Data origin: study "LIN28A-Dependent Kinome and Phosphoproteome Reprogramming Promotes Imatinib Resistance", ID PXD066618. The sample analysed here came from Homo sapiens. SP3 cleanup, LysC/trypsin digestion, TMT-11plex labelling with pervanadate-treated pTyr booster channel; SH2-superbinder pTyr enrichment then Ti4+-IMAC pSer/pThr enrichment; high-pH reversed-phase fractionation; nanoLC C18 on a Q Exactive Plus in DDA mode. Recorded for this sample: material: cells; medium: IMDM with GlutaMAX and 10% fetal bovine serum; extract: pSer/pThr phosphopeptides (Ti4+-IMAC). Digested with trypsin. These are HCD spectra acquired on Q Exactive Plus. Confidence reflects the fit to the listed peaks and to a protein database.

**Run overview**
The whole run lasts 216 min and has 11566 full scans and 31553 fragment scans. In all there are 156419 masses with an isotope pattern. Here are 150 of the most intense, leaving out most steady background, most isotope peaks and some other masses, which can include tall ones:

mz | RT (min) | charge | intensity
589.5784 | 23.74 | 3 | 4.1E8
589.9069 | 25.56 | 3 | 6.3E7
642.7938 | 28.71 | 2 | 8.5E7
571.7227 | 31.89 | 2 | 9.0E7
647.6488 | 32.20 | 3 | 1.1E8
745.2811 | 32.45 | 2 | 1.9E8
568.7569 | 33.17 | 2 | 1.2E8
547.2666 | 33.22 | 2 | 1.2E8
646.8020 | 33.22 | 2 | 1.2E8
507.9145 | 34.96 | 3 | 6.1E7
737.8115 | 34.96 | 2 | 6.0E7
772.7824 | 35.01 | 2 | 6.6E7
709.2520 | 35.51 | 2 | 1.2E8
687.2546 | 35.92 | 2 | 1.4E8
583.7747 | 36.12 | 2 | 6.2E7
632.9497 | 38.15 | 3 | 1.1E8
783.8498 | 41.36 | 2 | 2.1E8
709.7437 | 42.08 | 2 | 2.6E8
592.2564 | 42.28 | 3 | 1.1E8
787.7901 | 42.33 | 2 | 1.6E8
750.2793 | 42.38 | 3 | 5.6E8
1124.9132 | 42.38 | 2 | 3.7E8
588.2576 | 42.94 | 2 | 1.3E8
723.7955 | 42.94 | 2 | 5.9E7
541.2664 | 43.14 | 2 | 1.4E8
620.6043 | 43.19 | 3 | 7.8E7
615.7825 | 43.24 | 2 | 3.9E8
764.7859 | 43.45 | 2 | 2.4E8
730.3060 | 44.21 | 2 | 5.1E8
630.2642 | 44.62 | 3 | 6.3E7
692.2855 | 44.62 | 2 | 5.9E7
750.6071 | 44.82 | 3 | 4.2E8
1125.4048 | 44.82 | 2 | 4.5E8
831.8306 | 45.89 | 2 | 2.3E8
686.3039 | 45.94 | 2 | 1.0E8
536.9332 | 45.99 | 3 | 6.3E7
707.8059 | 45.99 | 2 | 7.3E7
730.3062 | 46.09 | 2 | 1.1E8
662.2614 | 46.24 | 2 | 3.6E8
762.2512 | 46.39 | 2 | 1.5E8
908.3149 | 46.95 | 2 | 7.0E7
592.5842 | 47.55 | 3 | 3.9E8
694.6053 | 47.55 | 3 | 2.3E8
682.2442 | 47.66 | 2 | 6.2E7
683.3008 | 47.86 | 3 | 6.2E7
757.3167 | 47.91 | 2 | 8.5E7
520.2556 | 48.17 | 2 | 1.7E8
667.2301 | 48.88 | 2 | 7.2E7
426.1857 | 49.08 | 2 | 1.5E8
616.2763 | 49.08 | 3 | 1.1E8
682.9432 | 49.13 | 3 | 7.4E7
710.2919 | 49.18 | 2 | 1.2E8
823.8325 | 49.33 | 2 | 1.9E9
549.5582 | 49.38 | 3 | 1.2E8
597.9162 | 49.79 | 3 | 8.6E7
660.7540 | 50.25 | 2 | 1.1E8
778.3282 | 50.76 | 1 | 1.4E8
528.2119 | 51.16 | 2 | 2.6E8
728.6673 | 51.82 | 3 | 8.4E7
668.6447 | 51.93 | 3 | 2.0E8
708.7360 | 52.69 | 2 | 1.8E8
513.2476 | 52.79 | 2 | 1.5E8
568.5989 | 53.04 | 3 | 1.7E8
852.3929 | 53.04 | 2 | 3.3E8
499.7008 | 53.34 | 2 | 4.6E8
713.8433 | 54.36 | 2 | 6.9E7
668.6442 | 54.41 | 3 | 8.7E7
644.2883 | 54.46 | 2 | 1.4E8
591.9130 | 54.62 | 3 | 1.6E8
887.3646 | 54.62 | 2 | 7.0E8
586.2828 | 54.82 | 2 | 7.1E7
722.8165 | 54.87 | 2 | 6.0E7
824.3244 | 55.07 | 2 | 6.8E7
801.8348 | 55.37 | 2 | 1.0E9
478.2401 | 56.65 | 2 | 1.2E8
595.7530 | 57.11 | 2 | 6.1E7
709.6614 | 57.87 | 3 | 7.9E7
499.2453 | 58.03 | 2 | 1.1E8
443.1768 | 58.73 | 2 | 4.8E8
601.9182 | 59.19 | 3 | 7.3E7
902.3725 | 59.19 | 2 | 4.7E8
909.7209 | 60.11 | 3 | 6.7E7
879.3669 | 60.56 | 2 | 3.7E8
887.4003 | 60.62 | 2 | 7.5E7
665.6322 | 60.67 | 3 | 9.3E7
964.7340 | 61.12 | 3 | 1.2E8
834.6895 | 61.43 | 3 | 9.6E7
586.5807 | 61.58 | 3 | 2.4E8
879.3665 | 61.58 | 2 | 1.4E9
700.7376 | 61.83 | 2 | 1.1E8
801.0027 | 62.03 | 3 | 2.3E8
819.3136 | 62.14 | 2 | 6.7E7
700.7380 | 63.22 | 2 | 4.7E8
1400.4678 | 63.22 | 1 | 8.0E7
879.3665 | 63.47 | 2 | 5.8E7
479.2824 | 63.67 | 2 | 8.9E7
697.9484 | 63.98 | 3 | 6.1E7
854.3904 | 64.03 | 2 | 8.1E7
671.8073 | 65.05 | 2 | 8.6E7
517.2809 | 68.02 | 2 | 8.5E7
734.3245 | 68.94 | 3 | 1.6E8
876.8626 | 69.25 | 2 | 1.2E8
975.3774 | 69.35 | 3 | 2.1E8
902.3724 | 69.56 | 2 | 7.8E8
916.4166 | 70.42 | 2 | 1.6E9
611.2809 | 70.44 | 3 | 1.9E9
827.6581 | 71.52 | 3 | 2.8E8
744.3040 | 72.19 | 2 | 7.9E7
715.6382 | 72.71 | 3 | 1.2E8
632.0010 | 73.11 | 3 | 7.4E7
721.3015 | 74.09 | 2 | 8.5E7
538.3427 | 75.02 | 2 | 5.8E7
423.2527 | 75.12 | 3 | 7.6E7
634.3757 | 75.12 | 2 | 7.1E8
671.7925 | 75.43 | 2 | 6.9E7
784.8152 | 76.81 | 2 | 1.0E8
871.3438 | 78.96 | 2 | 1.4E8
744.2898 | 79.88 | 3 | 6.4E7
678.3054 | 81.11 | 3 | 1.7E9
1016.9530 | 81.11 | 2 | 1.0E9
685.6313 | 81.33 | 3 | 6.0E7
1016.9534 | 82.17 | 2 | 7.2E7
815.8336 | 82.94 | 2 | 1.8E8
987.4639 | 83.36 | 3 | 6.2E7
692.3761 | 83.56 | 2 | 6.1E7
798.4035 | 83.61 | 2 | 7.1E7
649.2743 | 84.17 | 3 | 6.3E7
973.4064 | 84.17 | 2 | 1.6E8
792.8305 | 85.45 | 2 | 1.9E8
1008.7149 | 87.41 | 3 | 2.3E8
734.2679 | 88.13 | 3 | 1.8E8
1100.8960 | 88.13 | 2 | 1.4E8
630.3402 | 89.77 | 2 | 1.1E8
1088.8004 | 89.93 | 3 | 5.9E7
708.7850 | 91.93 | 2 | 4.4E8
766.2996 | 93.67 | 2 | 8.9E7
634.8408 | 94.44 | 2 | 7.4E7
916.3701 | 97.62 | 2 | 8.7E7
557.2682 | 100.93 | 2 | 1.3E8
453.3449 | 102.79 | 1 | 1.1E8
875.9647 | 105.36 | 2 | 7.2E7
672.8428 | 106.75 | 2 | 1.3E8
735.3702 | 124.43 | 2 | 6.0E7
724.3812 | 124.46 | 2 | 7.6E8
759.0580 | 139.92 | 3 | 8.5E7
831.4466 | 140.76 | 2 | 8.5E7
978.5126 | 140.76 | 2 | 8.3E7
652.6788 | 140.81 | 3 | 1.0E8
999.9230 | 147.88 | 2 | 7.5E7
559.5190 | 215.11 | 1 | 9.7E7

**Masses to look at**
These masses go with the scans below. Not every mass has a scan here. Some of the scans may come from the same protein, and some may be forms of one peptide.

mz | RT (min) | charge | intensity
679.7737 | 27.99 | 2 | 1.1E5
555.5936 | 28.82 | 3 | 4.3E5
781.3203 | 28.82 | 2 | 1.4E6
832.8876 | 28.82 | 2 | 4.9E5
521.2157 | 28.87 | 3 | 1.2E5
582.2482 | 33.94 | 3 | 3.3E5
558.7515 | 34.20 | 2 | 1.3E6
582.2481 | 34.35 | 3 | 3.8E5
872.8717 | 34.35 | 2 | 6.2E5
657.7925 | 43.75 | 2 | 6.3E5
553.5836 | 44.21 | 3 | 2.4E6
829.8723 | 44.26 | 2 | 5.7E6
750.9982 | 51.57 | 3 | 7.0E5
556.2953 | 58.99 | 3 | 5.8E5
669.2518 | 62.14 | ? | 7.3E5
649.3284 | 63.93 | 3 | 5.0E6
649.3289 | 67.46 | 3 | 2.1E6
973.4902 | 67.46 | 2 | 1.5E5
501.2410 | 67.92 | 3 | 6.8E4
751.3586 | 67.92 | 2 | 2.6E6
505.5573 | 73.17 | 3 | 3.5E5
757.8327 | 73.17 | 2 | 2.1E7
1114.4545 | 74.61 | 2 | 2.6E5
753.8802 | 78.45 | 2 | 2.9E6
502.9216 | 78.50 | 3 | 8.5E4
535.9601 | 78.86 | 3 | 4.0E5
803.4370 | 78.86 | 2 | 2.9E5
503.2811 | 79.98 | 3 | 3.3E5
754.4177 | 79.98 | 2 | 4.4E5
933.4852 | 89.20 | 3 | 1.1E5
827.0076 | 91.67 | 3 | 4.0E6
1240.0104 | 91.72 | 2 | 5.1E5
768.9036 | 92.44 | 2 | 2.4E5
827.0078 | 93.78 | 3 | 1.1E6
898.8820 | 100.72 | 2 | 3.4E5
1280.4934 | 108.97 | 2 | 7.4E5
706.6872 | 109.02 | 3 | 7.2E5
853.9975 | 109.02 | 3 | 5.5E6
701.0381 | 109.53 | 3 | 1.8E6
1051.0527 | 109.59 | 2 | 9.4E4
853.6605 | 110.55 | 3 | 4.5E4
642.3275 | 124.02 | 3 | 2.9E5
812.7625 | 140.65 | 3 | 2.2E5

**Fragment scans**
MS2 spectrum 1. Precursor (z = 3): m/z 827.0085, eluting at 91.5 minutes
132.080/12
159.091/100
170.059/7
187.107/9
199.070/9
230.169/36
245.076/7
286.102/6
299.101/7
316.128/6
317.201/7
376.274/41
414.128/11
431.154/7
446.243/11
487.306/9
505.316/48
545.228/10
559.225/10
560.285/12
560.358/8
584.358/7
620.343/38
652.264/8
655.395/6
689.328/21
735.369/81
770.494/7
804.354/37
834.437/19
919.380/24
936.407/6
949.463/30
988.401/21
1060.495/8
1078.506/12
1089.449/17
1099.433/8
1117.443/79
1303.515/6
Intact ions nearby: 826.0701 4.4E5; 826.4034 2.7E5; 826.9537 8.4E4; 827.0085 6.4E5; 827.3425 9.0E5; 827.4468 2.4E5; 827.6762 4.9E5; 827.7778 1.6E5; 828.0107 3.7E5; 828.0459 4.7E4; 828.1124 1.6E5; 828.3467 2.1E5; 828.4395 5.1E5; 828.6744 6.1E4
Top hit: (+229.16)-SENEDDS(+79.97)EWEDVDDEK(+229.16) (secure)
Ion assignments:
immonium W 159.091
intact tag 230.169
int ED 245.076
int EW 316.128
b1 317.201
y1 376.274
int WED 431.154
b2 446.243
y2-H2O 487.306
y2 505.316
b3 560.285
y3 620.343
b4 689.328
y4 735.369
b5 804.354
y5 834.437
b6 919.380
y6 949.463
b7-H3PO4 988.401
y7-H2O 1060.495
y7 1078.506
b8-H3PO4 1117.443
b9-H3PO4 1303.515

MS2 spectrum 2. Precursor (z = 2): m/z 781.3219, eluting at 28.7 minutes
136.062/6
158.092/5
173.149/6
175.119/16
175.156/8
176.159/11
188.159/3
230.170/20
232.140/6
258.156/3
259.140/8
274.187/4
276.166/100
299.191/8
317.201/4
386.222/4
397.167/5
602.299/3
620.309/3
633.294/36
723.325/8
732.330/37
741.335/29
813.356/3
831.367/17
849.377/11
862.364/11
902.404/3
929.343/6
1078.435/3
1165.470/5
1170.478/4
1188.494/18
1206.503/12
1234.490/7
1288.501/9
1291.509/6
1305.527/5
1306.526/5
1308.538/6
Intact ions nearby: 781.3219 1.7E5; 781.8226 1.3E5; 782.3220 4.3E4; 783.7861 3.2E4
Top hit: (+229.16)-S(+79.97)SSEGGDAGNDTR (probable)
Ion assignments:
y1-NH3 158.092
y1 175.119
intact tag 230.170
y2-H2O 258.156
y2-NH3 259.140
y2 276.166
b2-H3PO4 386.222
b1 397.167
b4-H3PO4 602.299
y6 633.294
precursor-H3PO4++ 732.330
b7-H3PO4 831.367
y9 862.364
b8-H3PO4 902.404
b7 929.343
y11 1078.435
y12 1165.470
b11-H3PO4 1188.494

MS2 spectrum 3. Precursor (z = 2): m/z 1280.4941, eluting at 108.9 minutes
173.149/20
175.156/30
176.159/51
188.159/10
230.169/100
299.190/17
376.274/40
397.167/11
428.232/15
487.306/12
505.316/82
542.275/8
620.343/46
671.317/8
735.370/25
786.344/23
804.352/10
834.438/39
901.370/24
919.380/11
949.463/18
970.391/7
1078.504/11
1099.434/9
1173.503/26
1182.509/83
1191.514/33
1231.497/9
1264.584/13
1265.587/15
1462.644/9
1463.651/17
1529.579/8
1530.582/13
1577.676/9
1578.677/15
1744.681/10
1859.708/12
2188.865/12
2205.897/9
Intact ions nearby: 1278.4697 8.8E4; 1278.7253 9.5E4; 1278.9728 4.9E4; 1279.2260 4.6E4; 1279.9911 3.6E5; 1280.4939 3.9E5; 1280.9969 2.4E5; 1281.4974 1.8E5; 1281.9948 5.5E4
Top hit: (+229.16)-S(+79.97)ENEDDS(+79.97)EWEDVDDEK(+229.16) at M+1 (secure)
Ion assignments:
intact tag 230.169
y1 376.274
b1 397.167
b2-H3PO4 428.232
y2-H2O 487.306
y2 505.316
b3-H3PO4 542.275
y3 620.343
b4-H3PO4 671.317
y4 735.370
b5-H3PO4 786.344
y5 834.438
b6-H3PO4 901.370
y6 949.463
y7 1078.504
y8 1264.584
y8 M+1 1265.587
y10-H3PO4 1462.644
y10-H3PO4 M+1 1463.651
y11-H3PO4 1577.676
y11-H3PO4 M+1 1578.677

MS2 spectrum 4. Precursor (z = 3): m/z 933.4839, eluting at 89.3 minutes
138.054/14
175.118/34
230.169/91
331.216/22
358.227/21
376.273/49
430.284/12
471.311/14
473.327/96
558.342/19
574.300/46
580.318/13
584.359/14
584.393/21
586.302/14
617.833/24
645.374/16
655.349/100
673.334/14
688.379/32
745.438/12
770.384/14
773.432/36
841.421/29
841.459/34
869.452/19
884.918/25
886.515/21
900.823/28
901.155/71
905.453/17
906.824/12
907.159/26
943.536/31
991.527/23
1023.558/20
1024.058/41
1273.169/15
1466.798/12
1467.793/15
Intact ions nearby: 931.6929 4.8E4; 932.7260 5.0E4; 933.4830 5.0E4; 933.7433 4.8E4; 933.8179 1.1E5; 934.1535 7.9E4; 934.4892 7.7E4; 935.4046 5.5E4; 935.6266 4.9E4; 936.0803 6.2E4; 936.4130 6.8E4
Top hit: (+229.16)-TVQSQIGPPLTDSRPLGS(+79.97)PPNATR (probable)
Ion assignments:
y1 175.118
intact tag 230.169
b1 331.216
b2 430.284
b3 558.342
y12-H3PO4++ 617.833
b4 645.374
y6 655.349
a5 745.438
b5 773.432
b6 886.515
precursor-H3PO4+++ 900.823
precursor-H3PO4+++ M+1 901.155
b7 943.536
y10-H3PO4 991.527
b8-NH3 1023.558
b12 1466.798
b12 M+1 1467.793

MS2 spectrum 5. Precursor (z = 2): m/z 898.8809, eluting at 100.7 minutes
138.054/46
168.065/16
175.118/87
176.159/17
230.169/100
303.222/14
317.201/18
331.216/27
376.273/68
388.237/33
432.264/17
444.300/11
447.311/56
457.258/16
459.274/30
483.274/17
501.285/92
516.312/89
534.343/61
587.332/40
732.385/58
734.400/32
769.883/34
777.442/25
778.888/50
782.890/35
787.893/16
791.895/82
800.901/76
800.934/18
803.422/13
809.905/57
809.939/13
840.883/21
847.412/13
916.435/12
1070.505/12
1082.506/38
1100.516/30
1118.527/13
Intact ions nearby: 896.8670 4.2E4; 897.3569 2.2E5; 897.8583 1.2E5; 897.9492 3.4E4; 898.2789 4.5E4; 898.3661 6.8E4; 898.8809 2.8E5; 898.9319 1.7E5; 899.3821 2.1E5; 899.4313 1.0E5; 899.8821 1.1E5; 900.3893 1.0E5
Top hit: (+229.16)-TTS(+79.97)PSS(+79.97)DTDLLDR (favoured); alternatively (+229.16)-TTS(+79.97)PS(+79.97)SDTDLLDR (outside chance)
Localization is not certain.
Ion assignments (best match):
y1 175.118
intact tag 230.169
a1 303.222
b1 331.216
b2 432.264
b3-H3PO4 501.285
y4 516.312
y6 732.385
y7 847.412
y8-H3PO4 916.435
y10-H3PO4 1100.516

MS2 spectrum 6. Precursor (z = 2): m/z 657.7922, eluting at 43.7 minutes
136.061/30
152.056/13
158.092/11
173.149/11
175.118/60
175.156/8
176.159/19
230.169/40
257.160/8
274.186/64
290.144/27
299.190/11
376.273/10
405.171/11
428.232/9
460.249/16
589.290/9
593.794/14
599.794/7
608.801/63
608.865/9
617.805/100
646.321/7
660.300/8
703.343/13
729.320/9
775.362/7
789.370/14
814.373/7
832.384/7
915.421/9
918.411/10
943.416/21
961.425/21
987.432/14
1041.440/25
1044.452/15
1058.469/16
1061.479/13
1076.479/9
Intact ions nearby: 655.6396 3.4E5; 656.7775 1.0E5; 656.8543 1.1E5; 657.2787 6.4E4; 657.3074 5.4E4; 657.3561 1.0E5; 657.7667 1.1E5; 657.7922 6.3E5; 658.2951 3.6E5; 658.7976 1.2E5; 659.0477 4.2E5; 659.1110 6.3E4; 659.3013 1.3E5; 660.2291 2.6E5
Top hit: (+229.16)-S(+79.97)EAEEGEVR (secure)
Ion assignments:
y1-NH3 158.092
y1 175.118
intact tag 230.169
y2-NH3 257.160
y2 274.186
b2-H3PO4 428.232
y4 460.249
y5 589.290
precursor-H3PO4++ 608.801
y7 789.370
b6-H3PO4 814.373
y8 918.411
b7-H3PO4 943.416

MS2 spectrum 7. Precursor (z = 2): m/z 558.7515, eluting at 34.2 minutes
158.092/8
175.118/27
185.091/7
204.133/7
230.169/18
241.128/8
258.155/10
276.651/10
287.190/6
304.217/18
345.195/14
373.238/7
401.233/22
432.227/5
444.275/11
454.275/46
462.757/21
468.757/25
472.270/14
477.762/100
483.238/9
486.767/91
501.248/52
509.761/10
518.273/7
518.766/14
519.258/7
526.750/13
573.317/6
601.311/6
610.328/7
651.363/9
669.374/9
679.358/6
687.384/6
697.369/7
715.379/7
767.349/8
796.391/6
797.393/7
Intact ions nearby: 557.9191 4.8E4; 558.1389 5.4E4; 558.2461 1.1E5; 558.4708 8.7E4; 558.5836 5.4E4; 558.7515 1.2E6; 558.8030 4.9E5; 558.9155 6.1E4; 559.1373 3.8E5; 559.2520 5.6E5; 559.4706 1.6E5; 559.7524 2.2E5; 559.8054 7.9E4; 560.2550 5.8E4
Top hit: (+229.16)-DSS(+79.97)PVM(+15.99)R (secure)
Ion assignments:
y1-NH3 158.092
y1 175.118
intact tag 230.169
y2-CH4SO 258.155
b1 345.195
b2 432.227
y4-CH4SO 454.275
b3-H3PO4 501.248
precursor-H3PO4++ 509.761
y4 518.273
precursor-CH4SO++ 526.750
b5-H3PO4 697.369

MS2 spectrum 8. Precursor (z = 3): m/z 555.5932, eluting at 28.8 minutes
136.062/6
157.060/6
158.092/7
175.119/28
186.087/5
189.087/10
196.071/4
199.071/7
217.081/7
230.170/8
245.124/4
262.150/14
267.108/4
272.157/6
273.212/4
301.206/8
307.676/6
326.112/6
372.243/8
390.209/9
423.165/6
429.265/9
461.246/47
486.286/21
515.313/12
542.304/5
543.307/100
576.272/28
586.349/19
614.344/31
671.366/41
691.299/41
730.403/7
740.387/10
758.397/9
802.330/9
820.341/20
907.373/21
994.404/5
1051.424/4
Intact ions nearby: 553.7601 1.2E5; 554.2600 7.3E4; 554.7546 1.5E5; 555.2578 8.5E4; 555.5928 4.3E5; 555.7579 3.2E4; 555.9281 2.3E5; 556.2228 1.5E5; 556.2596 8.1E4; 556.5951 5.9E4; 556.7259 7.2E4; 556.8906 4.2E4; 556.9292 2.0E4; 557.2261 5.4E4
Top hit: (+229.16)-AAGGGAGSSEDDAQSR (secure)
Ion assignments:
y1-NH3 158.092
y1 175.119
int AGG 186.087
int SE-CO 189.087
int SE-H2O 199.071
int SE 217.081
intact tag 230.170
y2-NH3 245.124
y2 262.150
a1 273.212
b1 301.206
b2 372.243
y3 390.209
b3 429.265
y4 461.246
b4 486.286
a5 515.313
b5 543.307
y5 576.272
a6 586.349
b6 614.344
b7 671.366
y6 691.299
a8 730.403
b8-H2O 740.387
b8 758.397
y7-H2O 802.330
y7 820.341
y8 907.373
y9 994.404
y10 1051.424

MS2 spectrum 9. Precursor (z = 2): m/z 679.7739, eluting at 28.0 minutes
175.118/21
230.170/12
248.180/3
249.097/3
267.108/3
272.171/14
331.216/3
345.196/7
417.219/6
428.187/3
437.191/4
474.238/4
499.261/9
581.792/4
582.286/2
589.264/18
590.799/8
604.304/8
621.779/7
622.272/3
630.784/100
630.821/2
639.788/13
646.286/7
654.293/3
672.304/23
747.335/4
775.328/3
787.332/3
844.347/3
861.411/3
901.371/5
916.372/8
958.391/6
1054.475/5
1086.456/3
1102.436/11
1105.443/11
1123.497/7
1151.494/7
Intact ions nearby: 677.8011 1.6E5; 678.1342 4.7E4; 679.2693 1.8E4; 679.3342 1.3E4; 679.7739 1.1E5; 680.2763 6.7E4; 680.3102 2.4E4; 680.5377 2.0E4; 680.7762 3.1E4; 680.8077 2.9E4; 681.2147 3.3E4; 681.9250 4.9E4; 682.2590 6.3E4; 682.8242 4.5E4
Top hit: (+229.16)-DEDGES(+79.97)GGQR (secure)
Ion assignments:
y1 175.118
intact tag 230.170
b1 345.196
y4 417.219
b2 474.238
b3 589.264
precursor-H3PO4++ 630.784
b4 646.286
y7-H3PO4 672.304
a5 747.335
b5 775.328
y8-H3PO4 787.332
b6-H3PO4 844.347
b7-H3PO4 901.371
y9-H3PO4 916.372
b8-H3PO4 958.391
b9-H3PO4 1086.456

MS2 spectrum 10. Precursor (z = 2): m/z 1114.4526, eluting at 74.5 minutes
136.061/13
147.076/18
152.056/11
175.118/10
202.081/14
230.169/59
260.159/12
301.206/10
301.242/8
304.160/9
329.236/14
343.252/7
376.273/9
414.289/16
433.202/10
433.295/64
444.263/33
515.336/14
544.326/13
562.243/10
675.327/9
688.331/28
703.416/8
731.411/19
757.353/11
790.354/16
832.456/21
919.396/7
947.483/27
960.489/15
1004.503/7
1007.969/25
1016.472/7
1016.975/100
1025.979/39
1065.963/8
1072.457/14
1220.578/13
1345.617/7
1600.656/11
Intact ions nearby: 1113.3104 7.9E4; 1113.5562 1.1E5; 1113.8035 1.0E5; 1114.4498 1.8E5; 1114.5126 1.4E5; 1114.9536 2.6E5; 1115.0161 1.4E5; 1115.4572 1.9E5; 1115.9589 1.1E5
Top hit: (+229.16)-VDEDS(+79.97)AEDTQS(+79.97)NDGK(+229.16) (favoured); alternatively (+229.16)-VDEDS(+79.97)AEDT(+79.97)QSNDGK(+229.16) (outside chance)
Localization is not certain.
Ion assignments (best match):
intact tag 230.169
a1 301.242
b1 329.236
y1 376.273
y2 433.295
b2 444.263
b4 688.331
b5-H3PO4 757.353
y7-H3PO4 960.489
b8-H3PO4 1072.457

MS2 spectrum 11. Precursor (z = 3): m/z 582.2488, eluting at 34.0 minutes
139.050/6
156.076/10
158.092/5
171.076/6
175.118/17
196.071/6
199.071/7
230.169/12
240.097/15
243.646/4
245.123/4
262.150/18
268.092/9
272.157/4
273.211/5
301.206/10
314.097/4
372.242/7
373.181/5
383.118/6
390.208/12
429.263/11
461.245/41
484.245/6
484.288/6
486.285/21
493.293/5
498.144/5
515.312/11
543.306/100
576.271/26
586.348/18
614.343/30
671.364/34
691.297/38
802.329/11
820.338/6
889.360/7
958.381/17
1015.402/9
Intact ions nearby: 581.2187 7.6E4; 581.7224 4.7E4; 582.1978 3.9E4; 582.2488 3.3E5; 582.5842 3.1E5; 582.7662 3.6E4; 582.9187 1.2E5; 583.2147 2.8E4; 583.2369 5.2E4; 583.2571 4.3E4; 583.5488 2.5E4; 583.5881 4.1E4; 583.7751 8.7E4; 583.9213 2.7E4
Compared with scan 8, this peptide measures about 79.97 Da heavier. Shared peaks include scan 8's b7, y1, y2, y3, y4, y5, y6 and y7.
Top hit: (+229.16)-AAGGGAGSS(+79.97)EDDAQSR (probable); alternatively (+229.16)-AAGGGAGS(+79.97)SEDDAQSR (outside chance)
Localization is not certain.
Ion assignments (best match):
y1-NH3 158.092
y1 175.118
intact tag 230.169
y2-NH3 245.123
y2 262.150
a1 273.211
b1 301.206
b2 372.242
y3-NH3 373.181
y3 390.208
b3 429.263
y4 461.245
b4 486.285
a5 515.312
b5 543.306
y5 576.271
a6 586.348
b6 614.343
b7 671.364
y6 691.297
y7-H2O 802.329
y7 820.338
y8-H3PO4 889.360

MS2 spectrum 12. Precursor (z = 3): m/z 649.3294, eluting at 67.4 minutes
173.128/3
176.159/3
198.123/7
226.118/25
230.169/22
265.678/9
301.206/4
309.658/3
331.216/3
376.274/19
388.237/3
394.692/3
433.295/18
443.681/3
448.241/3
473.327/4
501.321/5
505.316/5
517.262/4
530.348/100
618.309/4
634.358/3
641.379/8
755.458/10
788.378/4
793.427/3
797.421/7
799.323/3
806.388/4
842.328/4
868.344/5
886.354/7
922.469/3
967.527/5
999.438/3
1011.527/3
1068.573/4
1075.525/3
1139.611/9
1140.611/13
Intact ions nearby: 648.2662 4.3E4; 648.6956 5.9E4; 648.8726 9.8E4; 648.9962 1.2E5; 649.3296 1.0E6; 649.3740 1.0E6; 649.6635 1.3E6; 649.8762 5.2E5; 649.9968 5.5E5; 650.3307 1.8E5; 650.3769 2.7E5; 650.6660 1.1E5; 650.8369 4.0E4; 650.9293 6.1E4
Top hit: (+229.16)-AM(+15.99)S(+79.97)TTSISSPQPGK(+229.16) (probable); alternatively (+229.16)-AM(+15.99)ST(+79.97)TSISSPQPGK(+229.16) (outside chance)
Localization is not certain.
Ion assignments (best match):
int PQ-CO 198.123
int PQ 226.118
intact tag 230.169
y3++ 265.678
b1 301.206
y1 376.274
y2 433.295
b2 448.241
b3-H3PO4 517.262
y3 530.348
b4-H3PO4 618.309
y4-NH3 641.379
y5 755.458
b5-H2O 799.323
b6-H3PO4 806.388
b6-H2O 886.354
b7-H2O 999.438

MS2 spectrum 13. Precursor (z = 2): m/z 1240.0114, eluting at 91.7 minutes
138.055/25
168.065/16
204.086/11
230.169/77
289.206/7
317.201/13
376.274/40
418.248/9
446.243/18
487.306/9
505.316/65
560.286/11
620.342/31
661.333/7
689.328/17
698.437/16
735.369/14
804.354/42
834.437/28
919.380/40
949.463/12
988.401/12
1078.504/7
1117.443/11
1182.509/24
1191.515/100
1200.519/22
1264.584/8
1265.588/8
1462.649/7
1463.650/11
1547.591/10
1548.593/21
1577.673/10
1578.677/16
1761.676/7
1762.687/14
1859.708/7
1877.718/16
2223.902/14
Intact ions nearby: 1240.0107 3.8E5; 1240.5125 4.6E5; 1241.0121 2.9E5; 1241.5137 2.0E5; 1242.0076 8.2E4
The same neutral mass as scan 1, at another charge and at about the same time. Recurring here: scan 1's b6, y1, y2, y3, y4, y5, y6 and y7.
Top hit: (+229.16)-SENEDDS(+79.97)EWEDVDDEK(+229.16) (secure)
Ion assignments:
intact tag 230.169
a1 289.206
b1 317.201
y1 376.274
a2 418.248
b2 446.243
y2-H2O 487.306
y2 505.316
b3 560.286
y3 620.342
a4 661.333
b4 689.328
y4 735.369
b5 804.354
y5 834.437
b6 919.380
y6 949.463
b7-H3PO4 988.401
y7 1078.504
b8-H3PO4 1117.443
y8 1264.584
y8 M+1 1265.588
y10-H3PO4 1462.649
y10-H3PO4 M+1 1463.650
b11-H3PO4 1547.591
y11-H3PO4 1577.673
y11-H3PO4 M+1 1578.677
b13-H3PO4 1761.676
b13-H3PO4 M+1 1762.687

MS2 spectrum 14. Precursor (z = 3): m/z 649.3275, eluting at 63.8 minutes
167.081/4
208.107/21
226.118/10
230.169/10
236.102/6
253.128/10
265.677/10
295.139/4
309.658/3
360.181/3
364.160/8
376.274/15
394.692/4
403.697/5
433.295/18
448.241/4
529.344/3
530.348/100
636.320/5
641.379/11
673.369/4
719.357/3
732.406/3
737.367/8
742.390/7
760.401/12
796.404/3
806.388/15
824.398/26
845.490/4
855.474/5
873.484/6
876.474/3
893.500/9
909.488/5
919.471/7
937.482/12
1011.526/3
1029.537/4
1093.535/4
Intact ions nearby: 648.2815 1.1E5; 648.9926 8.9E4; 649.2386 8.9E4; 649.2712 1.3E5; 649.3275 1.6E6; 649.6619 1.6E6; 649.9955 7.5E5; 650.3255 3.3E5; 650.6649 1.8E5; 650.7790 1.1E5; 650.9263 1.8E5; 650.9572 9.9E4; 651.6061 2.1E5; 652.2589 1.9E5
The same precursor as scan 12, but 4 min earlier. A modification may sit on another residue here, which would move the fragments between the two sites. The peaks in common include that scan's b2, y1, y2, y3 and y3++.
Top hit: (+229.16)-AM(+15.99)STTSISS(+79.97)PQPGK(+229.16) (favoured); alternatively (+229.16)-AM(+15.99)STTSIS(+79.97)SPQPGK(+229.16) (outside chance)
Localization is not certain.
Ion assignments (best match):
int PQ 226.118
intact tag 230.169
y3++ 265.677
y1 376.274
y2 433.295
b2 448.241
y3 530.348
b4 636.320
y4-NH3 641.379
b5-CH4SO 673.369
b5-H2O 719.357
b5 737.367
b6-CH4SO 760.401
a6 796.404
b6-H2O 806.388
b6 824.398
b7-CH4SO 873.484
a7 909.488
b7-H2O 919.471
b7 937.482
b9-H3PO4 1093.535

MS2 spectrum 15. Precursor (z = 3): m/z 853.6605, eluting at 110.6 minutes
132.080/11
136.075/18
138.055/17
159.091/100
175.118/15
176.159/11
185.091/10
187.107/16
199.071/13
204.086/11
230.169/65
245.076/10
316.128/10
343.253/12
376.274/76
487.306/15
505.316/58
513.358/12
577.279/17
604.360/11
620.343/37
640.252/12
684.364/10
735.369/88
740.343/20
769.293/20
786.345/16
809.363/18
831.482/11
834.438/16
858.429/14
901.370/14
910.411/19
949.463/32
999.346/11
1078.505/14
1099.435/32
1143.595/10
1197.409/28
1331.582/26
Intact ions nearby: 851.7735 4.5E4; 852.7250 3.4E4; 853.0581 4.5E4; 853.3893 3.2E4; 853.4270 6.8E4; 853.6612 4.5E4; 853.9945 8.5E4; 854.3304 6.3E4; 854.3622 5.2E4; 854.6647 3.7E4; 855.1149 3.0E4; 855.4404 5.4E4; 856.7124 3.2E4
Relative to scan 13, this peptide measures about 79.95 Da heavier. The peaks in common include that scan's y1, y2, y3, y4, y5, y6 and y7. Moved by the same mass: that scan's b3 to 640.252, b4 to 769.293, b6 to 999.346.
Top hit: (+229.16)-S(+79.97)ENEDDS(+79.97)EWEDVDDEK(+229.16) (secure)
Ion assignments:
immonium W 159.091
intact tag 230.169
int ED 245.076
int EW 316.128
y1 376.274
y2-H2O 487.306
y2 505.316
y3 620.343
b3 640.252
y4 735.369
b4 769.293
b5-H3PO4 786.345
y5 834.438
b6-H3PO4 901.370
y6 949.463
b6 999.346
y7 1078.505
b8-H3PO4 1197.409

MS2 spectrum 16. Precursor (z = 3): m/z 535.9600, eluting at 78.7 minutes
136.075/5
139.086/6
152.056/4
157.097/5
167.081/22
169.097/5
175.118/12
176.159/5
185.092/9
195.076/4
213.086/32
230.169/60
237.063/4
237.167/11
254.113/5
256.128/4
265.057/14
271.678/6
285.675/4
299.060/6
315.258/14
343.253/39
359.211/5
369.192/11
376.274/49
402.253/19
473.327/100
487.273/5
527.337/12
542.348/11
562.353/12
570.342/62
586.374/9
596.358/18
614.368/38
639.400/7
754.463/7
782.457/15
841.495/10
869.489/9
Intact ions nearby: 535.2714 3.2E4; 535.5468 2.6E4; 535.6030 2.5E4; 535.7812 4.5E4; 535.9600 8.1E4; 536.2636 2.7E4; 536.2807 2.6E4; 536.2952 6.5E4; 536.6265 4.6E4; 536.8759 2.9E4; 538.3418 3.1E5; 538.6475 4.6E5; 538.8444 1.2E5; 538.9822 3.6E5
Top hit: (+229.16)-LPSSPASPS(+79.97)PK(+229.16) (secure)
Ion assignments:
int PS-CO 157.097
int PS-H2O 167.081
int PA 169.097
int PS 185.092
intact tag 230.169
int PS(+79.97)-CO 237.063
y2++ 237.167
int SPA 256.128
int PS(+79.97) 265.057
y3-H3PO4++ 271.678
a1 315.258
b1 343.253
y4++ 369.192
y1 376.274
y2 473.327
b3 527.337
y3-H3PO4 542.348
a4 586.374
b4-H2O 596.358
b4 614.368
y4-H3PO4 639.400
a6 754.463
b6 782.457
a7 841.495
b7 869.489

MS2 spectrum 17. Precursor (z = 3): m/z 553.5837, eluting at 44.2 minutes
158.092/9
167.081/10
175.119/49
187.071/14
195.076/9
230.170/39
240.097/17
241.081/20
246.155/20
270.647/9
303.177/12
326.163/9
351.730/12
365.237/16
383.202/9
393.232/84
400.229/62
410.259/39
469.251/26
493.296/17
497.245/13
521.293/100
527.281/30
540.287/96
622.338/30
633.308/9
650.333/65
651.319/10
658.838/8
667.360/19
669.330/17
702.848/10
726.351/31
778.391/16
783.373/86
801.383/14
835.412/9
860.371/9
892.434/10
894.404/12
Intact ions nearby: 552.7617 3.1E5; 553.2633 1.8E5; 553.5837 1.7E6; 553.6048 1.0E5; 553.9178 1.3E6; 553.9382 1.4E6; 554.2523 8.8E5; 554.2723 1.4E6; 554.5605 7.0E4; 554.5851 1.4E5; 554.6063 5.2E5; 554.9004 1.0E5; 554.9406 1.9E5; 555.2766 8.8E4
Top hit: (+229.16)-YQEQGGEAS(+79.97)PQR (secure)
Ion assignments:
y1-NH3 158.092
y1 175.119
int GE 187.071
intact tag 230.170
y5-H3PO4++ 270.647
y2 303.177
a1 365.237
y3-NH3 383.202
b1 393.232
y3 400.229
y4-H3PO4 469.251
a2 493.296
b2 521.293
y5-H3PO4 540.287
a3 622.338
b3-NH3 633.308
b3 650.333
y6-H3PO4 669.330
y7-H3PO4 726.351
b4 778.391
y8-H3PO4 783.373
b5 835.412
b6 892.434

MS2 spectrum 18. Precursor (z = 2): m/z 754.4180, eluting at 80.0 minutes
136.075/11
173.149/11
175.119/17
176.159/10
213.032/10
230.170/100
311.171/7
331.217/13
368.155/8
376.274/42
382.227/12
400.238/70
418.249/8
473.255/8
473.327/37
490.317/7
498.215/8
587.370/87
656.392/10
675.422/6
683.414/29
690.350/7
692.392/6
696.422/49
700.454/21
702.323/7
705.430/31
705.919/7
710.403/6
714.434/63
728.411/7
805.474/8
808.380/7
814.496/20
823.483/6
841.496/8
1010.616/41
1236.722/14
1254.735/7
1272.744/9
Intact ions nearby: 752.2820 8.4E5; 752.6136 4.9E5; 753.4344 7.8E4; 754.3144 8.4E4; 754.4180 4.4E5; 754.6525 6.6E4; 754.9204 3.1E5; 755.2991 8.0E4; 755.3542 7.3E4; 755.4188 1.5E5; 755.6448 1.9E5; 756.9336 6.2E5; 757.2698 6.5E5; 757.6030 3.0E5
Top hit: (+229.16)-TS(+79.97)PVNLPNK(+229.16) (secure)
Ion assignments:
intact tag 230.170
int PVN 311.171
b1 331.217
y1 376.274
b2-H3PO4 400.238
y2 490.317
b2 498.215
y3 587.370
y4 700.454
precursor-H3PO4++ 705.430
b5-H3PO4 710.403
b5 808.380
y5 814.496
b6-H3PO4 823.483
y7 1010.616

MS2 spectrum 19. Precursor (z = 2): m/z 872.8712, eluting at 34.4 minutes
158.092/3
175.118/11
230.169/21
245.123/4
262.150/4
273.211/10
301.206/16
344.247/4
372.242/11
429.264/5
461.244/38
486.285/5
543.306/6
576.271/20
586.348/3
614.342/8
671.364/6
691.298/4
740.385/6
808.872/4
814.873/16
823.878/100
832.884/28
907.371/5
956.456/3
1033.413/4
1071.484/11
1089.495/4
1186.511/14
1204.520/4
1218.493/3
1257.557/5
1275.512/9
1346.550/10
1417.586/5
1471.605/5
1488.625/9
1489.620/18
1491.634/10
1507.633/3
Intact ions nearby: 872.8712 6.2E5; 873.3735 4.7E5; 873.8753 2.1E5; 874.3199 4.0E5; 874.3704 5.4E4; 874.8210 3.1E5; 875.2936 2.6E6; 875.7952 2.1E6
The same neutral mass as scan 11, at another charge and at about the same time. A modification may sit on another residue here, which would move the fragments between the two sites. Shared peaks include scan 11's b5, b6, b7, y1, y2, y4, y5 and y6.
Top hit: (+229.16)-AAGGGAGS(+79.97)SEDDAQSR (secure)
Ion assignments:
y1-NH3 158.092
y1 175.118
intact tag 230.169
y2-NH3 245.123
y2 262.150
a1 273.211
b1 301.206
a2 344.247
b2 372.242
b3 429.264
y4 461.244
b4 486.285
b5 543.306
y5 576.271
a6 586.348
b6 614.342
b7 671.364
y6 691.298
b8-H3PO4 740.385
precursor-H3PO4++ 823.878
y8 907.371
b10-H3PO4 956.456
y10-H3PO4 1033.413
b11-H3PO4 1071.484
b12-H3PO4 1186.511
y13-H3PO4 1218.493
b13-H3PO4 1257.557
y14-H3PO4 1275.512
y15-H3PO4 1346.550

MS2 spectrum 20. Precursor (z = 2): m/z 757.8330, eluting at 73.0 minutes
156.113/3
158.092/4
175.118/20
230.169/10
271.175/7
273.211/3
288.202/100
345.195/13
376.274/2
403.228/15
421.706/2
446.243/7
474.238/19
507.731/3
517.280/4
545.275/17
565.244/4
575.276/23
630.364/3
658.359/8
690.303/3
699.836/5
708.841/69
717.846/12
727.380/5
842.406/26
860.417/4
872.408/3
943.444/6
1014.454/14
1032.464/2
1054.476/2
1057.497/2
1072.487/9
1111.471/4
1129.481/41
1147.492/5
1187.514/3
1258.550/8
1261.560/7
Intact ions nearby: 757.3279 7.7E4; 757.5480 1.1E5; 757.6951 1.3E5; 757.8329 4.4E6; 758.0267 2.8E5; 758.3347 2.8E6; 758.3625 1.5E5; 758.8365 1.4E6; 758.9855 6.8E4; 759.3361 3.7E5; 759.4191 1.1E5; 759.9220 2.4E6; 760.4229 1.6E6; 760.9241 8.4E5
Top hit: (+229.16)-DEALS(+79.97)DGDDLR (secure)
Ion assignments:
y1-NH3 158.092
y1 175.118
intact tag 230.169
y2-NH3 271.175
y2 288.202
b1 345.195
y3 403.228
a2 446.243
b2 474.238
a3 517.280
b3 545.275
y5 575.276
a4 630.364
b4 658.359
y6 690.303
precursor-H3PO4++ 708.841
b5-H3PO4 727.380
b6-H3PO4 842.406
y8-H3PO4 872.408
y9-H3PO4 943.444
b8-H3PO4 1014.454
y10-H3PO4 1072.487
b9-H3PO4 1129.481

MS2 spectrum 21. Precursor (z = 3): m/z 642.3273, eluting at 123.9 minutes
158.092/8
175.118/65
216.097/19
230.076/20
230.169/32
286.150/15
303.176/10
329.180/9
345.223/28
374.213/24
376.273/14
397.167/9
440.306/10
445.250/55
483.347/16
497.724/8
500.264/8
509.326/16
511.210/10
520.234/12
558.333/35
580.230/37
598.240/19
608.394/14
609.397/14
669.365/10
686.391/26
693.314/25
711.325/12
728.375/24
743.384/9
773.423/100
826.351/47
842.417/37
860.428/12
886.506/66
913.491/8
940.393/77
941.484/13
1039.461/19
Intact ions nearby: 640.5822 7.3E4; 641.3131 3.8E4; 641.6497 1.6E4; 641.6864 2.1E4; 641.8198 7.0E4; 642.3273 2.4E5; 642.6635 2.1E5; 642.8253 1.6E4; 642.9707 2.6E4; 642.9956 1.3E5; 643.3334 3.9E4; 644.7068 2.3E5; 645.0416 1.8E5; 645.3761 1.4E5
Top hit: (+229.16)-S(+79.97)GGSIDNVLSQIAAQR (secure)
Ion assignments:
y1-NH3 158.092
y1 175.118
int SQ 216.097
int DN 230.076
intact tag 230.169
y2-NH3 286.150
y2 303.176
int LSQ 329.180
y3 374.213
b1 397.167
y4 445.250
b4-H3PO4 500.264
b3 511.210
y5 558.333
b4-H2O 580.230
b4 598.240
y6-NH3 669.365
y6 686.391
b5-H2O 693.314
b5 711.325
b6-H3PO4 728.375
y7 773.423
b6 826.351
b7-H3PO4 842.417
y8 886.506
b7 940.393
b8-H3PO4 941.484
b8 1039.461

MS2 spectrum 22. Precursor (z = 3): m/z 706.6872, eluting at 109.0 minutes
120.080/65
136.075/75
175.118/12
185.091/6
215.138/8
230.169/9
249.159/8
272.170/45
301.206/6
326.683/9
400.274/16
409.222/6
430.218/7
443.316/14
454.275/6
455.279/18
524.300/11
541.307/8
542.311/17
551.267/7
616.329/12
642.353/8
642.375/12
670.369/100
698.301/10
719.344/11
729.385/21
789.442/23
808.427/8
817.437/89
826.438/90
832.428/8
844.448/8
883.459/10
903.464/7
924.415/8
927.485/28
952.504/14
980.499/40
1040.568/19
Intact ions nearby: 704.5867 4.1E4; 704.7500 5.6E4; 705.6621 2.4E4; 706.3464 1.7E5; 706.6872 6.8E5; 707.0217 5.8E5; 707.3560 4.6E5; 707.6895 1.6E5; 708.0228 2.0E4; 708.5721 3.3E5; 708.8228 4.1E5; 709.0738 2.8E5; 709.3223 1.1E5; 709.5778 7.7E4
Top hit: (+229.16)-GPASQFYITPSTSLS(+79.97)PR (probable)
Ion assignments:
immonium F 120.080
immonium Y 136.075
y1 175.118
int PS 185.091
int IT 215.138
intact tag 230.169
y2 272.170
y4-H3PO4 454.275
b3 455.279
b4-H2O 524.300
y5-H3PO4 541.307
b4 542.311
y6-H3PO4 642.353
a5 642.375
b5 670.369
y7-H3PO4 729.385
a6 789.442
b6 817.437
y8-H3PO4 826.438
y8 924.415
y9-H3PO4 927.485
a7 952.504
b7 980.499
y10-H3PO4 1040.568

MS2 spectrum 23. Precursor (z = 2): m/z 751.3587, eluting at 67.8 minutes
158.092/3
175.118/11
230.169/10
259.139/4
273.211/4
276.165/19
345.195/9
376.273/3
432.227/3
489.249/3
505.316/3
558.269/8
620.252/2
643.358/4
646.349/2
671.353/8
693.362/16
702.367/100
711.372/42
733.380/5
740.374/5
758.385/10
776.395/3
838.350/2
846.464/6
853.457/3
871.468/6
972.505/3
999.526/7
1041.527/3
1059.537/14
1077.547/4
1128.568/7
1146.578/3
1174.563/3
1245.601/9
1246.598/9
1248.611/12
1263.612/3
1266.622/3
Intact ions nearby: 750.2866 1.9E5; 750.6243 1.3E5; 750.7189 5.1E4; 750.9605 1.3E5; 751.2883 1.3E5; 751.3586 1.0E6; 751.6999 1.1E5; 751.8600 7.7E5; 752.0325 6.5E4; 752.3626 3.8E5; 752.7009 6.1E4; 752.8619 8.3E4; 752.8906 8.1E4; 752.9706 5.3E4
Top hit: (+229.16)-DSGS(+79.97)ISLQETR (secure)
Ion assignments:
y1-NH3 158.092
y1 175.118
intact tag 230.169
y2-NH3 259.139
y2 276.165
b1 345.195
b2 432.227
b3 489.249
b4-H3PO4 558.269
y5 646.349
b5-H3PO4 671.353
precursor-H3PO4++ 702.367
y6 733.380
b6-H3PO4 758.385
b6-H2O 838.350
y7 846.464
b7-H3PO4 871.468
y9-H3PO4 972.505
b8-H3PO4 999.526
y10-H3PO4 1059.537
b9-H3PO4 1128.568

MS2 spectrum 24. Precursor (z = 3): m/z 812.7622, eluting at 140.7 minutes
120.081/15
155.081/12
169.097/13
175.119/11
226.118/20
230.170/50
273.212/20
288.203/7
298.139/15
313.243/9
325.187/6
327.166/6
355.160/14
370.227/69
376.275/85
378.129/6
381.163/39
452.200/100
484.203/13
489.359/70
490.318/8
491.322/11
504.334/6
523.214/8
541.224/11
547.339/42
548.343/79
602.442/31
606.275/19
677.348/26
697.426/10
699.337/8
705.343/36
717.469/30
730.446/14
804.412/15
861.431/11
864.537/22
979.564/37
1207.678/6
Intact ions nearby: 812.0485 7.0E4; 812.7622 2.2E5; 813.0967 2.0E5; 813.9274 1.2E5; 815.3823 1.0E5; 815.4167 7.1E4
Top hit: (+229.16)-C(+47.98)APGVVGPAEADIDFDIIK(+229.16) (probable)
Ion assignments:
immonium F 120.081
int PG 155.081
int AP 169.097
int APG 226.118
intact tag 230.170
int PAE 298.139
int APGV 325.187
int GPAE 355.160
y1 376.275
int DFD 378.129
b1 381.163
b2 452.200
int PAEAD 484.203
y2 489.359
y3 602.442
b4 606.275
a5 677.348
b5 705.343
y4 717.469
b6 804.412
b7 861.431
y5 864.537
y6 979.564
y8 1207.678

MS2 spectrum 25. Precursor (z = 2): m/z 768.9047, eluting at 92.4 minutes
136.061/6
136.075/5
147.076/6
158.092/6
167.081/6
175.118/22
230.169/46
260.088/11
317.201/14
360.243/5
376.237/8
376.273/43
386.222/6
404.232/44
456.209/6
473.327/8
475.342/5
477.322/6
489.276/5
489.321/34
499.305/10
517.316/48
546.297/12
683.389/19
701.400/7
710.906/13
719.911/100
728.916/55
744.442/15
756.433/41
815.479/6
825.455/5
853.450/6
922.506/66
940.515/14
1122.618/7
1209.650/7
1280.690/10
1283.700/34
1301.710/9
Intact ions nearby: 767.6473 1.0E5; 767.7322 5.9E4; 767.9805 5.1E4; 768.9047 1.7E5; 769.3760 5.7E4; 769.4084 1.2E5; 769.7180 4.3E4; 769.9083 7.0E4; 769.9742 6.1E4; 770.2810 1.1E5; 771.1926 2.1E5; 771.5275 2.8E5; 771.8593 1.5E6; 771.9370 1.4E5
Top hit: (+229.16)-SSIPS(+79.97)PIGGSLGR (secure)
Ion assignments:
y1-NH3 158.092
y1 175.118
intact tag 230.169
b1 317.201
a2 376.237
b2-H2O 386.222
b2 404.232
y5 489.276
a3 489.321
b3-H2O 499.305
b3 517.316
y6 546.297
b5-H3PO4 683.389
precursor-H3PO4++ 719.911
y8 756.433
y9-H3PO4 825.455
y10-H3PO4 922.506
y12-H3PO4 1122.618

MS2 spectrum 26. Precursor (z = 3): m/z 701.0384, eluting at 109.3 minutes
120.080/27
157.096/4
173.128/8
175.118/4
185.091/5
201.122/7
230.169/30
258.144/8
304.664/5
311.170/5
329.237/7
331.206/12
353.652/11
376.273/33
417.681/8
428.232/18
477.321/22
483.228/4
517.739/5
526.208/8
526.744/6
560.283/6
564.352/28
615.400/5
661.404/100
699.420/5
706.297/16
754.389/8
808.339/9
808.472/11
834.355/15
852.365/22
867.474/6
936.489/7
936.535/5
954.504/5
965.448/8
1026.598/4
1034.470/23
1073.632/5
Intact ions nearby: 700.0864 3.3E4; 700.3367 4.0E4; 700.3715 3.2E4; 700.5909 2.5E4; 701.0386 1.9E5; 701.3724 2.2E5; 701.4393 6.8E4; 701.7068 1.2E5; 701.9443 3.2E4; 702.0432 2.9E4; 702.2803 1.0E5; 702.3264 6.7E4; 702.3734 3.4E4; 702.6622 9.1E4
Top hit: (+229.16)-ES(+79.97)PTQISIGAFPSTK(+229.16) (secure)
Ion assignments:
immonium F 120.080
int PS-CO 157.096
int IS-CO 173.128
int PS 185.091
int IS 201.122
intact tag 230.169
int SIG 258.144
y4++ 331.206
y1 376.273
b2-H3PO4 428.232
y2 477.321
b2 526.208
y3 564.352
y4 661.404
b4-H2O 706.297
b5-H3PO4 754.389
y5 808.472
b5-H2O 834.355
b5 852.365
b6-H3PO4 867.474
y7 936.535
b7-H3PO4 954.504
b6 965.448
b7-H2O 1034.470

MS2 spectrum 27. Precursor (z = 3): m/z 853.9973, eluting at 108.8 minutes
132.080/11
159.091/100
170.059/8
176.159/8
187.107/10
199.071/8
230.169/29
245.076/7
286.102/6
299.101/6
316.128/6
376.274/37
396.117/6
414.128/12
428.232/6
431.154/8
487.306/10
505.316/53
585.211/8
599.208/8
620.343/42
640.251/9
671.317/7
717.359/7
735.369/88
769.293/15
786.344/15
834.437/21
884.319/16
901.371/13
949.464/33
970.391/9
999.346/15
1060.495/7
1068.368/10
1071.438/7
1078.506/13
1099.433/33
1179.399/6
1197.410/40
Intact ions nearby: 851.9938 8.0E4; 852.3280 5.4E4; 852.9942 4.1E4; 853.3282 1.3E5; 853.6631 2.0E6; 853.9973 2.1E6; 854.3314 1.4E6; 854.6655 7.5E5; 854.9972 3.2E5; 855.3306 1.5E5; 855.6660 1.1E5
Top hit: (+229.16)-S(+79.97)ENEDDS(+79.97)EWEDVDDEK(+229.16) at M+1 (secure)
Ion assignments:
immonium W 159.091
intact tag 230.169
int ED 245.076
int EW 316.128
y1 376.274
b2-H3PO4 428.232
int WED 431.154
y2-H2O 487.306
y2 505.316
y3 620.343
b3 640.251
b4-H3PO4 671.317
y4-H2O 717.359
y4 735.369
b4 769.293
b5-H3PO4 786.344
y5 834.437
b5 884.319
b6-H3PO4 901.371
y6 949.464
b6 999.346
y7-H2O 1060.495
b7-H3PO4 1068.368
y7 1078.506
b8-H3PO4 1197.410

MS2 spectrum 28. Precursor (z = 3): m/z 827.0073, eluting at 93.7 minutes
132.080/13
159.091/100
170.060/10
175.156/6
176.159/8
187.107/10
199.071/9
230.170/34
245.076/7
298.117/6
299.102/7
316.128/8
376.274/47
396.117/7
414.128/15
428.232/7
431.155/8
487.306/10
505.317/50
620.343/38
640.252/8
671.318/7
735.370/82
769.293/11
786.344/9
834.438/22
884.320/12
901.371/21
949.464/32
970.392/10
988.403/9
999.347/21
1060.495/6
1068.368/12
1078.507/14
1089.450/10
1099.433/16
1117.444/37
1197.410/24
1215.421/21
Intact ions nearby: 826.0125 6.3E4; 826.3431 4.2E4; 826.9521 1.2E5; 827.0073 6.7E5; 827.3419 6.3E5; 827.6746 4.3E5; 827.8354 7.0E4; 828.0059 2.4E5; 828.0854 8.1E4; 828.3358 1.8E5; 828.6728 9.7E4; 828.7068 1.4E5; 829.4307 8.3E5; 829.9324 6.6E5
Same precursor as scan 1, but 2 min later. A modification may sit on another residue here, which would move the fragments between the two sites. Shared peaks include that scan's y1, y2, y3, y4, y5, y6 and y7.
Top hit: (+229.16)-S(+79.97)ENEDDSEWEDVDDEK(+229.16) (secure)
Ion assignments:
immonium W 159.091
intact tag 230.170
int ED 245.076
int EW-H2O 298.117
int EW 316.128
y1 376.274
b2-H3PO4 428.232
int WED 431.155
y2-H2O 487.306
y2 505.317
y3 620.343
b3 640.252
b4-H3PO4 671.318
y4 735.370
b4 769.293
b5-H3PO4 786.344
y5 834.438
b5 884.320
b6-H3PO4 901.371
y6 949.464
b7-H3PO4 988.403
b6 999.347
y7-H2O 1060.495
b7-H2O 1068.368
y7 1078.507
b8-H3PO4 1117.444
b8-H2O 1197.410
b8 1215.421

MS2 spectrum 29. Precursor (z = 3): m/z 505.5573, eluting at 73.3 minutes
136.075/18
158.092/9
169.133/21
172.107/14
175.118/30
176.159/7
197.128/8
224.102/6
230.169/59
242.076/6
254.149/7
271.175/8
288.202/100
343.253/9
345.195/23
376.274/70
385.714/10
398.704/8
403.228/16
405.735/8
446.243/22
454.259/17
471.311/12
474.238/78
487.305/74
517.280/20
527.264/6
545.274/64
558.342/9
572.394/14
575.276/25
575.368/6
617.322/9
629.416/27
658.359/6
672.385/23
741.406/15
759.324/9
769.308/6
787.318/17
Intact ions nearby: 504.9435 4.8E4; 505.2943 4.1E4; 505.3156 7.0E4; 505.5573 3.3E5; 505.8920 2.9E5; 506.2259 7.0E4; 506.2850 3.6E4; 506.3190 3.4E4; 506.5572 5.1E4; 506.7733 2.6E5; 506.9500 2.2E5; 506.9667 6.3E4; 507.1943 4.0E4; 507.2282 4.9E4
Same neutral mass as scan 20, in a different charge state and at about the same time. Shared peaks include scan 20's b1, b2, b3, b4, y1, y2, y3 and y5.
Top hit: (+229.16)-DEALS(+79.97)DGDDLR (secure)
Ion assignments:
y1-NH3 158.092
y1 175.118
intact tag 230.169
y2-NH3 271.175
y2 288.202
b1 345.195
y3 403.228
a2 446.243
b2 474.238
a3 517.280
b3-H2O 527.264
b3 545.274
y5 575.276
b4 658.359
y7-H3PO4 759.324

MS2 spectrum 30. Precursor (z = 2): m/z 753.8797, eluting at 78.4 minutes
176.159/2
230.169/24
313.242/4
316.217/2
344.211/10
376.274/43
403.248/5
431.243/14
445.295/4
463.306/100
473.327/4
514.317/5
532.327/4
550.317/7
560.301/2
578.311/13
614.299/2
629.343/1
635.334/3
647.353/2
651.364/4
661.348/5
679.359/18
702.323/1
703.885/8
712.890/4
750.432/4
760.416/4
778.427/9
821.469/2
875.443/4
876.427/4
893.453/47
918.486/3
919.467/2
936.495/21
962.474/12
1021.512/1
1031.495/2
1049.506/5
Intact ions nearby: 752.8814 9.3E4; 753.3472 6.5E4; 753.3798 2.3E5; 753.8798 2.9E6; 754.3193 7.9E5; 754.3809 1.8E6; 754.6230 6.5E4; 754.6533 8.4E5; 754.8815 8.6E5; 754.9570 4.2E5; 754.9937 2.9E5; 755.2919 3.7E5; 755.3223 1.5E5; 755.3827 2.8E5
Top hit: (+229.16)-NSFTVDC(+47.98)SK(+229.16) (probable)
Ion assignments:
intact tag 230.169
a1 316.217
b1 344.211
y1 376.274
a2 403.248
b2 431.243
y2-H2O 445.295
y2 463.306
a3 550.317
b3-H2O 560.301
b3 578.311
y3 614.299
a4 651.364
b4-H2O 661.348
b4 679.359
a5 750.432
b5-H2O 760.416
b5 778.427
b6-H2O 875.443
b6-NH3 876.427
b6 893.453

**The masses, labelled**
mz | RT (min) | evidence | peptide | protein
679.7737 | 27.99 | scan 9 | (+229.16)-DEDGES(+79.97)GGQR | EPB41L1
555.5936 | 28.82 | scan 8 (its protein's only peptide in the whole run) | (+229.16)-AAGGGAGSSEDDAQSR | GOLPH3 (rests on one peptide)
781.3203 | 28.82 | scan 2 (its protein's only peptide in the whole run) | (+229.16)-S(+79.97)SSEGGDAGNDTR | HDGFL3 (rests on one peptide)
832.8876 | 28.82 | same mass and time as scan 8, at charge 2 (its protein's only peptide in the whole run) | (+229.16)-AAGGGAGSSEDDAQSR | GOLPH3 (rests on one peptide)
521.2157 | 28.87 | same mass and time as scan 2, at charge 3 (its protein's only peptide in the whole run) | (+229.16)-S(+79.97)SSEGGDAGNDTR | HDGFL3 (rests on one peptide)
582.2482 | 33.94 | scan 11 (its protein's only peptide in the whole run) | (+229.16)-AAGGGAGSS(+79.97)EDDAQSR (site uncertain) | GOLPH3 (rests on one peptide)
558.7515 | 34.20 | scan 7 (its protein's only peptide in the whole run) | (+229.16)-DSS(+79.97)PVM(+15.99)R | RBL2 (rests on one peptide)
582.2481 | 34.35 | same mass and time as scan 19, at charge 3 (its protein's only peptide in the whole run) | (+229.16)-AAGGGAGS(+79.97)SEDDAQSR | GOLPH3 (rests on one peptide)
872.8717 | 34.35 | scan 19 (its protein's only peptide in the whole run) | (+229.16)-AAGGGAGS(+79.97)SEDDAQSR | GOLPH3 (rests on one peptide)
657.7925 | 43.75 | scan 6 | (+229.16)-S(+79.97)EAEEGEVR | EPB41L1
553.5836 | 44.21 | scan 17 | (+229.16)-YQEQGGEAS(+79.97)PQR | DBNL
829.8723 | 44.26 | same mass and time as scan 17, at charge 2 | (+229.16)-YQEQGGEAS(+79.97)PQR | DBNL
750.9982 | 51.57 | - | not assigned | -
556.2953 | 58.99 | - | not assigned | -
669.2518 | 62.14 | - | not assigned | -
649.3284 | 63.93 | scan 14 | (+229.16)-AM(+15.99)STTSISS(+79.97)PQPGK(+229.16) (site uncertain) | DBNL
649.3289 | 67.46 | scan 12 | (+229.16)-AM(+15.99)S(+79.97)TTSISSPQPGK(+229.16) (site uncertain) | DBNL
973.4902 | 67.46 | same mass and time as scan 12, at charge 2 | (+229.16)-AM(+15.99)S(+79.97)TTSISSPQPGK(+229.16) (site uncertain) | DBNL
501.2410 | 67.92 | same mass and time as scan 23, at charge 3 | (+229.16)-DSGS(+79.97)ISLQETR | SLK
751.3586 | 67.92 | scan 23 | (+229.16)-DSGS(+79.97)ISLQETR | SLK
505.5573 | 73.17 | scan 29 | (+229.16)-DEALS(+79.97)DGDDLR | XPC
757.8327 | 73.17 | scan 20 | (+229.16)-DEALS(+79.97)DGDDLR | XPC
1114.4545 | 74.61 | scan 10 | (+229.16)-VDEDS(+79.97)AEDTQS(+79.97)NDGK(+229.16) (site uncertain) | SLK
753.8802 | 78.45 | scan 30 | (+229.16)-NSFTVDC(+47.98)SK(+229.16) | FLNC
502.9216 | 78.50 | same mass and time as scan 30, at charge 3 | (+229.16)-NSFTVDC(+47.98)SK(+229.16) | FLNC
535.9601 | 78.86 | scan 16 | (+229.16)-LPSSPASPS(+79.97)PK(+229.16) | EPB41L1
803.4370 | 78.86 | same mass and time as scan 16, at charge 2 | (+229.16)-LPSSPASPS(+79.97)PK(+229.16) | EPB41L1
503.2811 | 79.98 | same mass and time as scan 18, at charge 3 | (+229.16)-TS(+79.97)PVNLPNK(+229.16) | SOX6
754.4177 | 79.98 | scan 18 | (+229.16)-TS(+79.97)PVNLPNK(+229.16) | SOX6
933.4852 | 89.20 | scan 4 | (+229.16)-TVQSQIGPPLTDSRPLGS(+79.97)PPNATR | PHF12
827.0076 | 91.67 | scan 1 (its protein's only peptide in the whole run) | (+229.16)-SENEDDS(+79.97)EWEDVDDEK(+229.16) | LTV1 (rests on one peptide)
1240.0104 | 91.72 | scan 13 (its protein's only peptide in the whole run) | (+229.16)-SENEDDS(+79.97)EWEDVDDEK(+229.16) | LTV1 (rests on one peptide)
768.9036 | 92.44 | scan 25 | (+229.16)-SSIPS(+79.97)PIGGSLGR | SOX6
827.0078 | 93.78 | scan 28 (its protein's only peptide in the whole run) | (+229.16)-S(+79.97)ENEDDSEWEDVDDEK(+229.16) | LTV1 (rests on one peptide)
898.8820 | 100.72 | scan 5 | (+229.16)-TTS(+79.97)PSS(+79.97)DTDLLDR (site uncertain) | PHF12
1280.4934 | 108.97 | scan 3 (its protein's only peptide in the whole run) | (+229.16)-S(+79.97)ENEDDS(+79.97)EWEDVDDEK(+229.16) at M+1 | LTV1 (rests on one peptide)
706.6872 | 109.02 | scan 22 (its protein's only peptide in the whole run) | (+229.16)-GPASQFYITPSTSLS(+79.97)PR | YLPM1 (rests on one peptide)
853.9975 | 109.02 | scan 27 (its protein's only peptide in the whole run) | (+229.16)-S(+79.97)ENEDDS(+79.97)EWEDVDDEK(+229.16) at M+1 | LTV1 (rests on one peptide)
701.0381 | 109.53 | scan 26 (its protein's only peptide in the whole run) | (+229.16)-ES(+79.97)PTQISIGAFPSTK(+229.16) | TASOR2 (rests on one peptide)
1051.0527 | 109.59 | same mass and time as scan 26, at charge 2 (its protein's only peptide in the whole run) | (+229.16)-ES(+79.97)PTQISIGAFPSTK(+229.16) | TASOR2 (rests on one peptide)
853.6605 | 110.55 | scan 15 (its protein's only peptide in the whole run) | (+229.16)-S(+79.97)ENEDDS(+79.97)EWEDVDDEK(+229.16) | LTV1 (rests on one peptide)
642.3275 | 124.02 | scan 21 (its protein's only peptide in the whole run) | (+229.16)-S(+79.97)GGSIDNVLSQIAAQR | ANKS6 (rests on one peptide)
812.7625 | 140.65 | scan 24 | (+229.16)-C(+47.98)APGVVGPAEADIDFDIIK(+229.16) | FLNC

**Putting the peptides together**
- Scans 4 and 5: 2 peptides of PHD finger protein 12 (PHF12, Q96QT6). These scans cover residues 129-141 and 645-668 of its 1004 residues.
- Scans 6, 9 and 16: 3 peptides of Band 4.1-like protein 1 (EPB41L1, Q9H4G0). These scans cover residues 456-474 and 538-548 of its 881 residues.
- Scans 10 and 23: 2 peptides of STE20-like serine/threonine-protein kinase (SLK, Q9H2G2). These scans cover residues 561-575 and 776-786 of its 1235 residues.
- Scans 12, 14 and 17: 2 peptides of Drebrin-like protein (DBNL, Q9UJU6). These scans cover residues 224-235 and 267-280 of its 430 residues.
- Scans 18 and 25: 2 peptides of Transcription factor SOX-6 (SOX6, P35712). These scans cover residues 453-474 of its 828 residues.
- Scans 24 and 30: 2 peptides of Filamin-C (FLNC, Q14315). These scans cover residues 805-823 and 2654-2662 of its 2725 residues.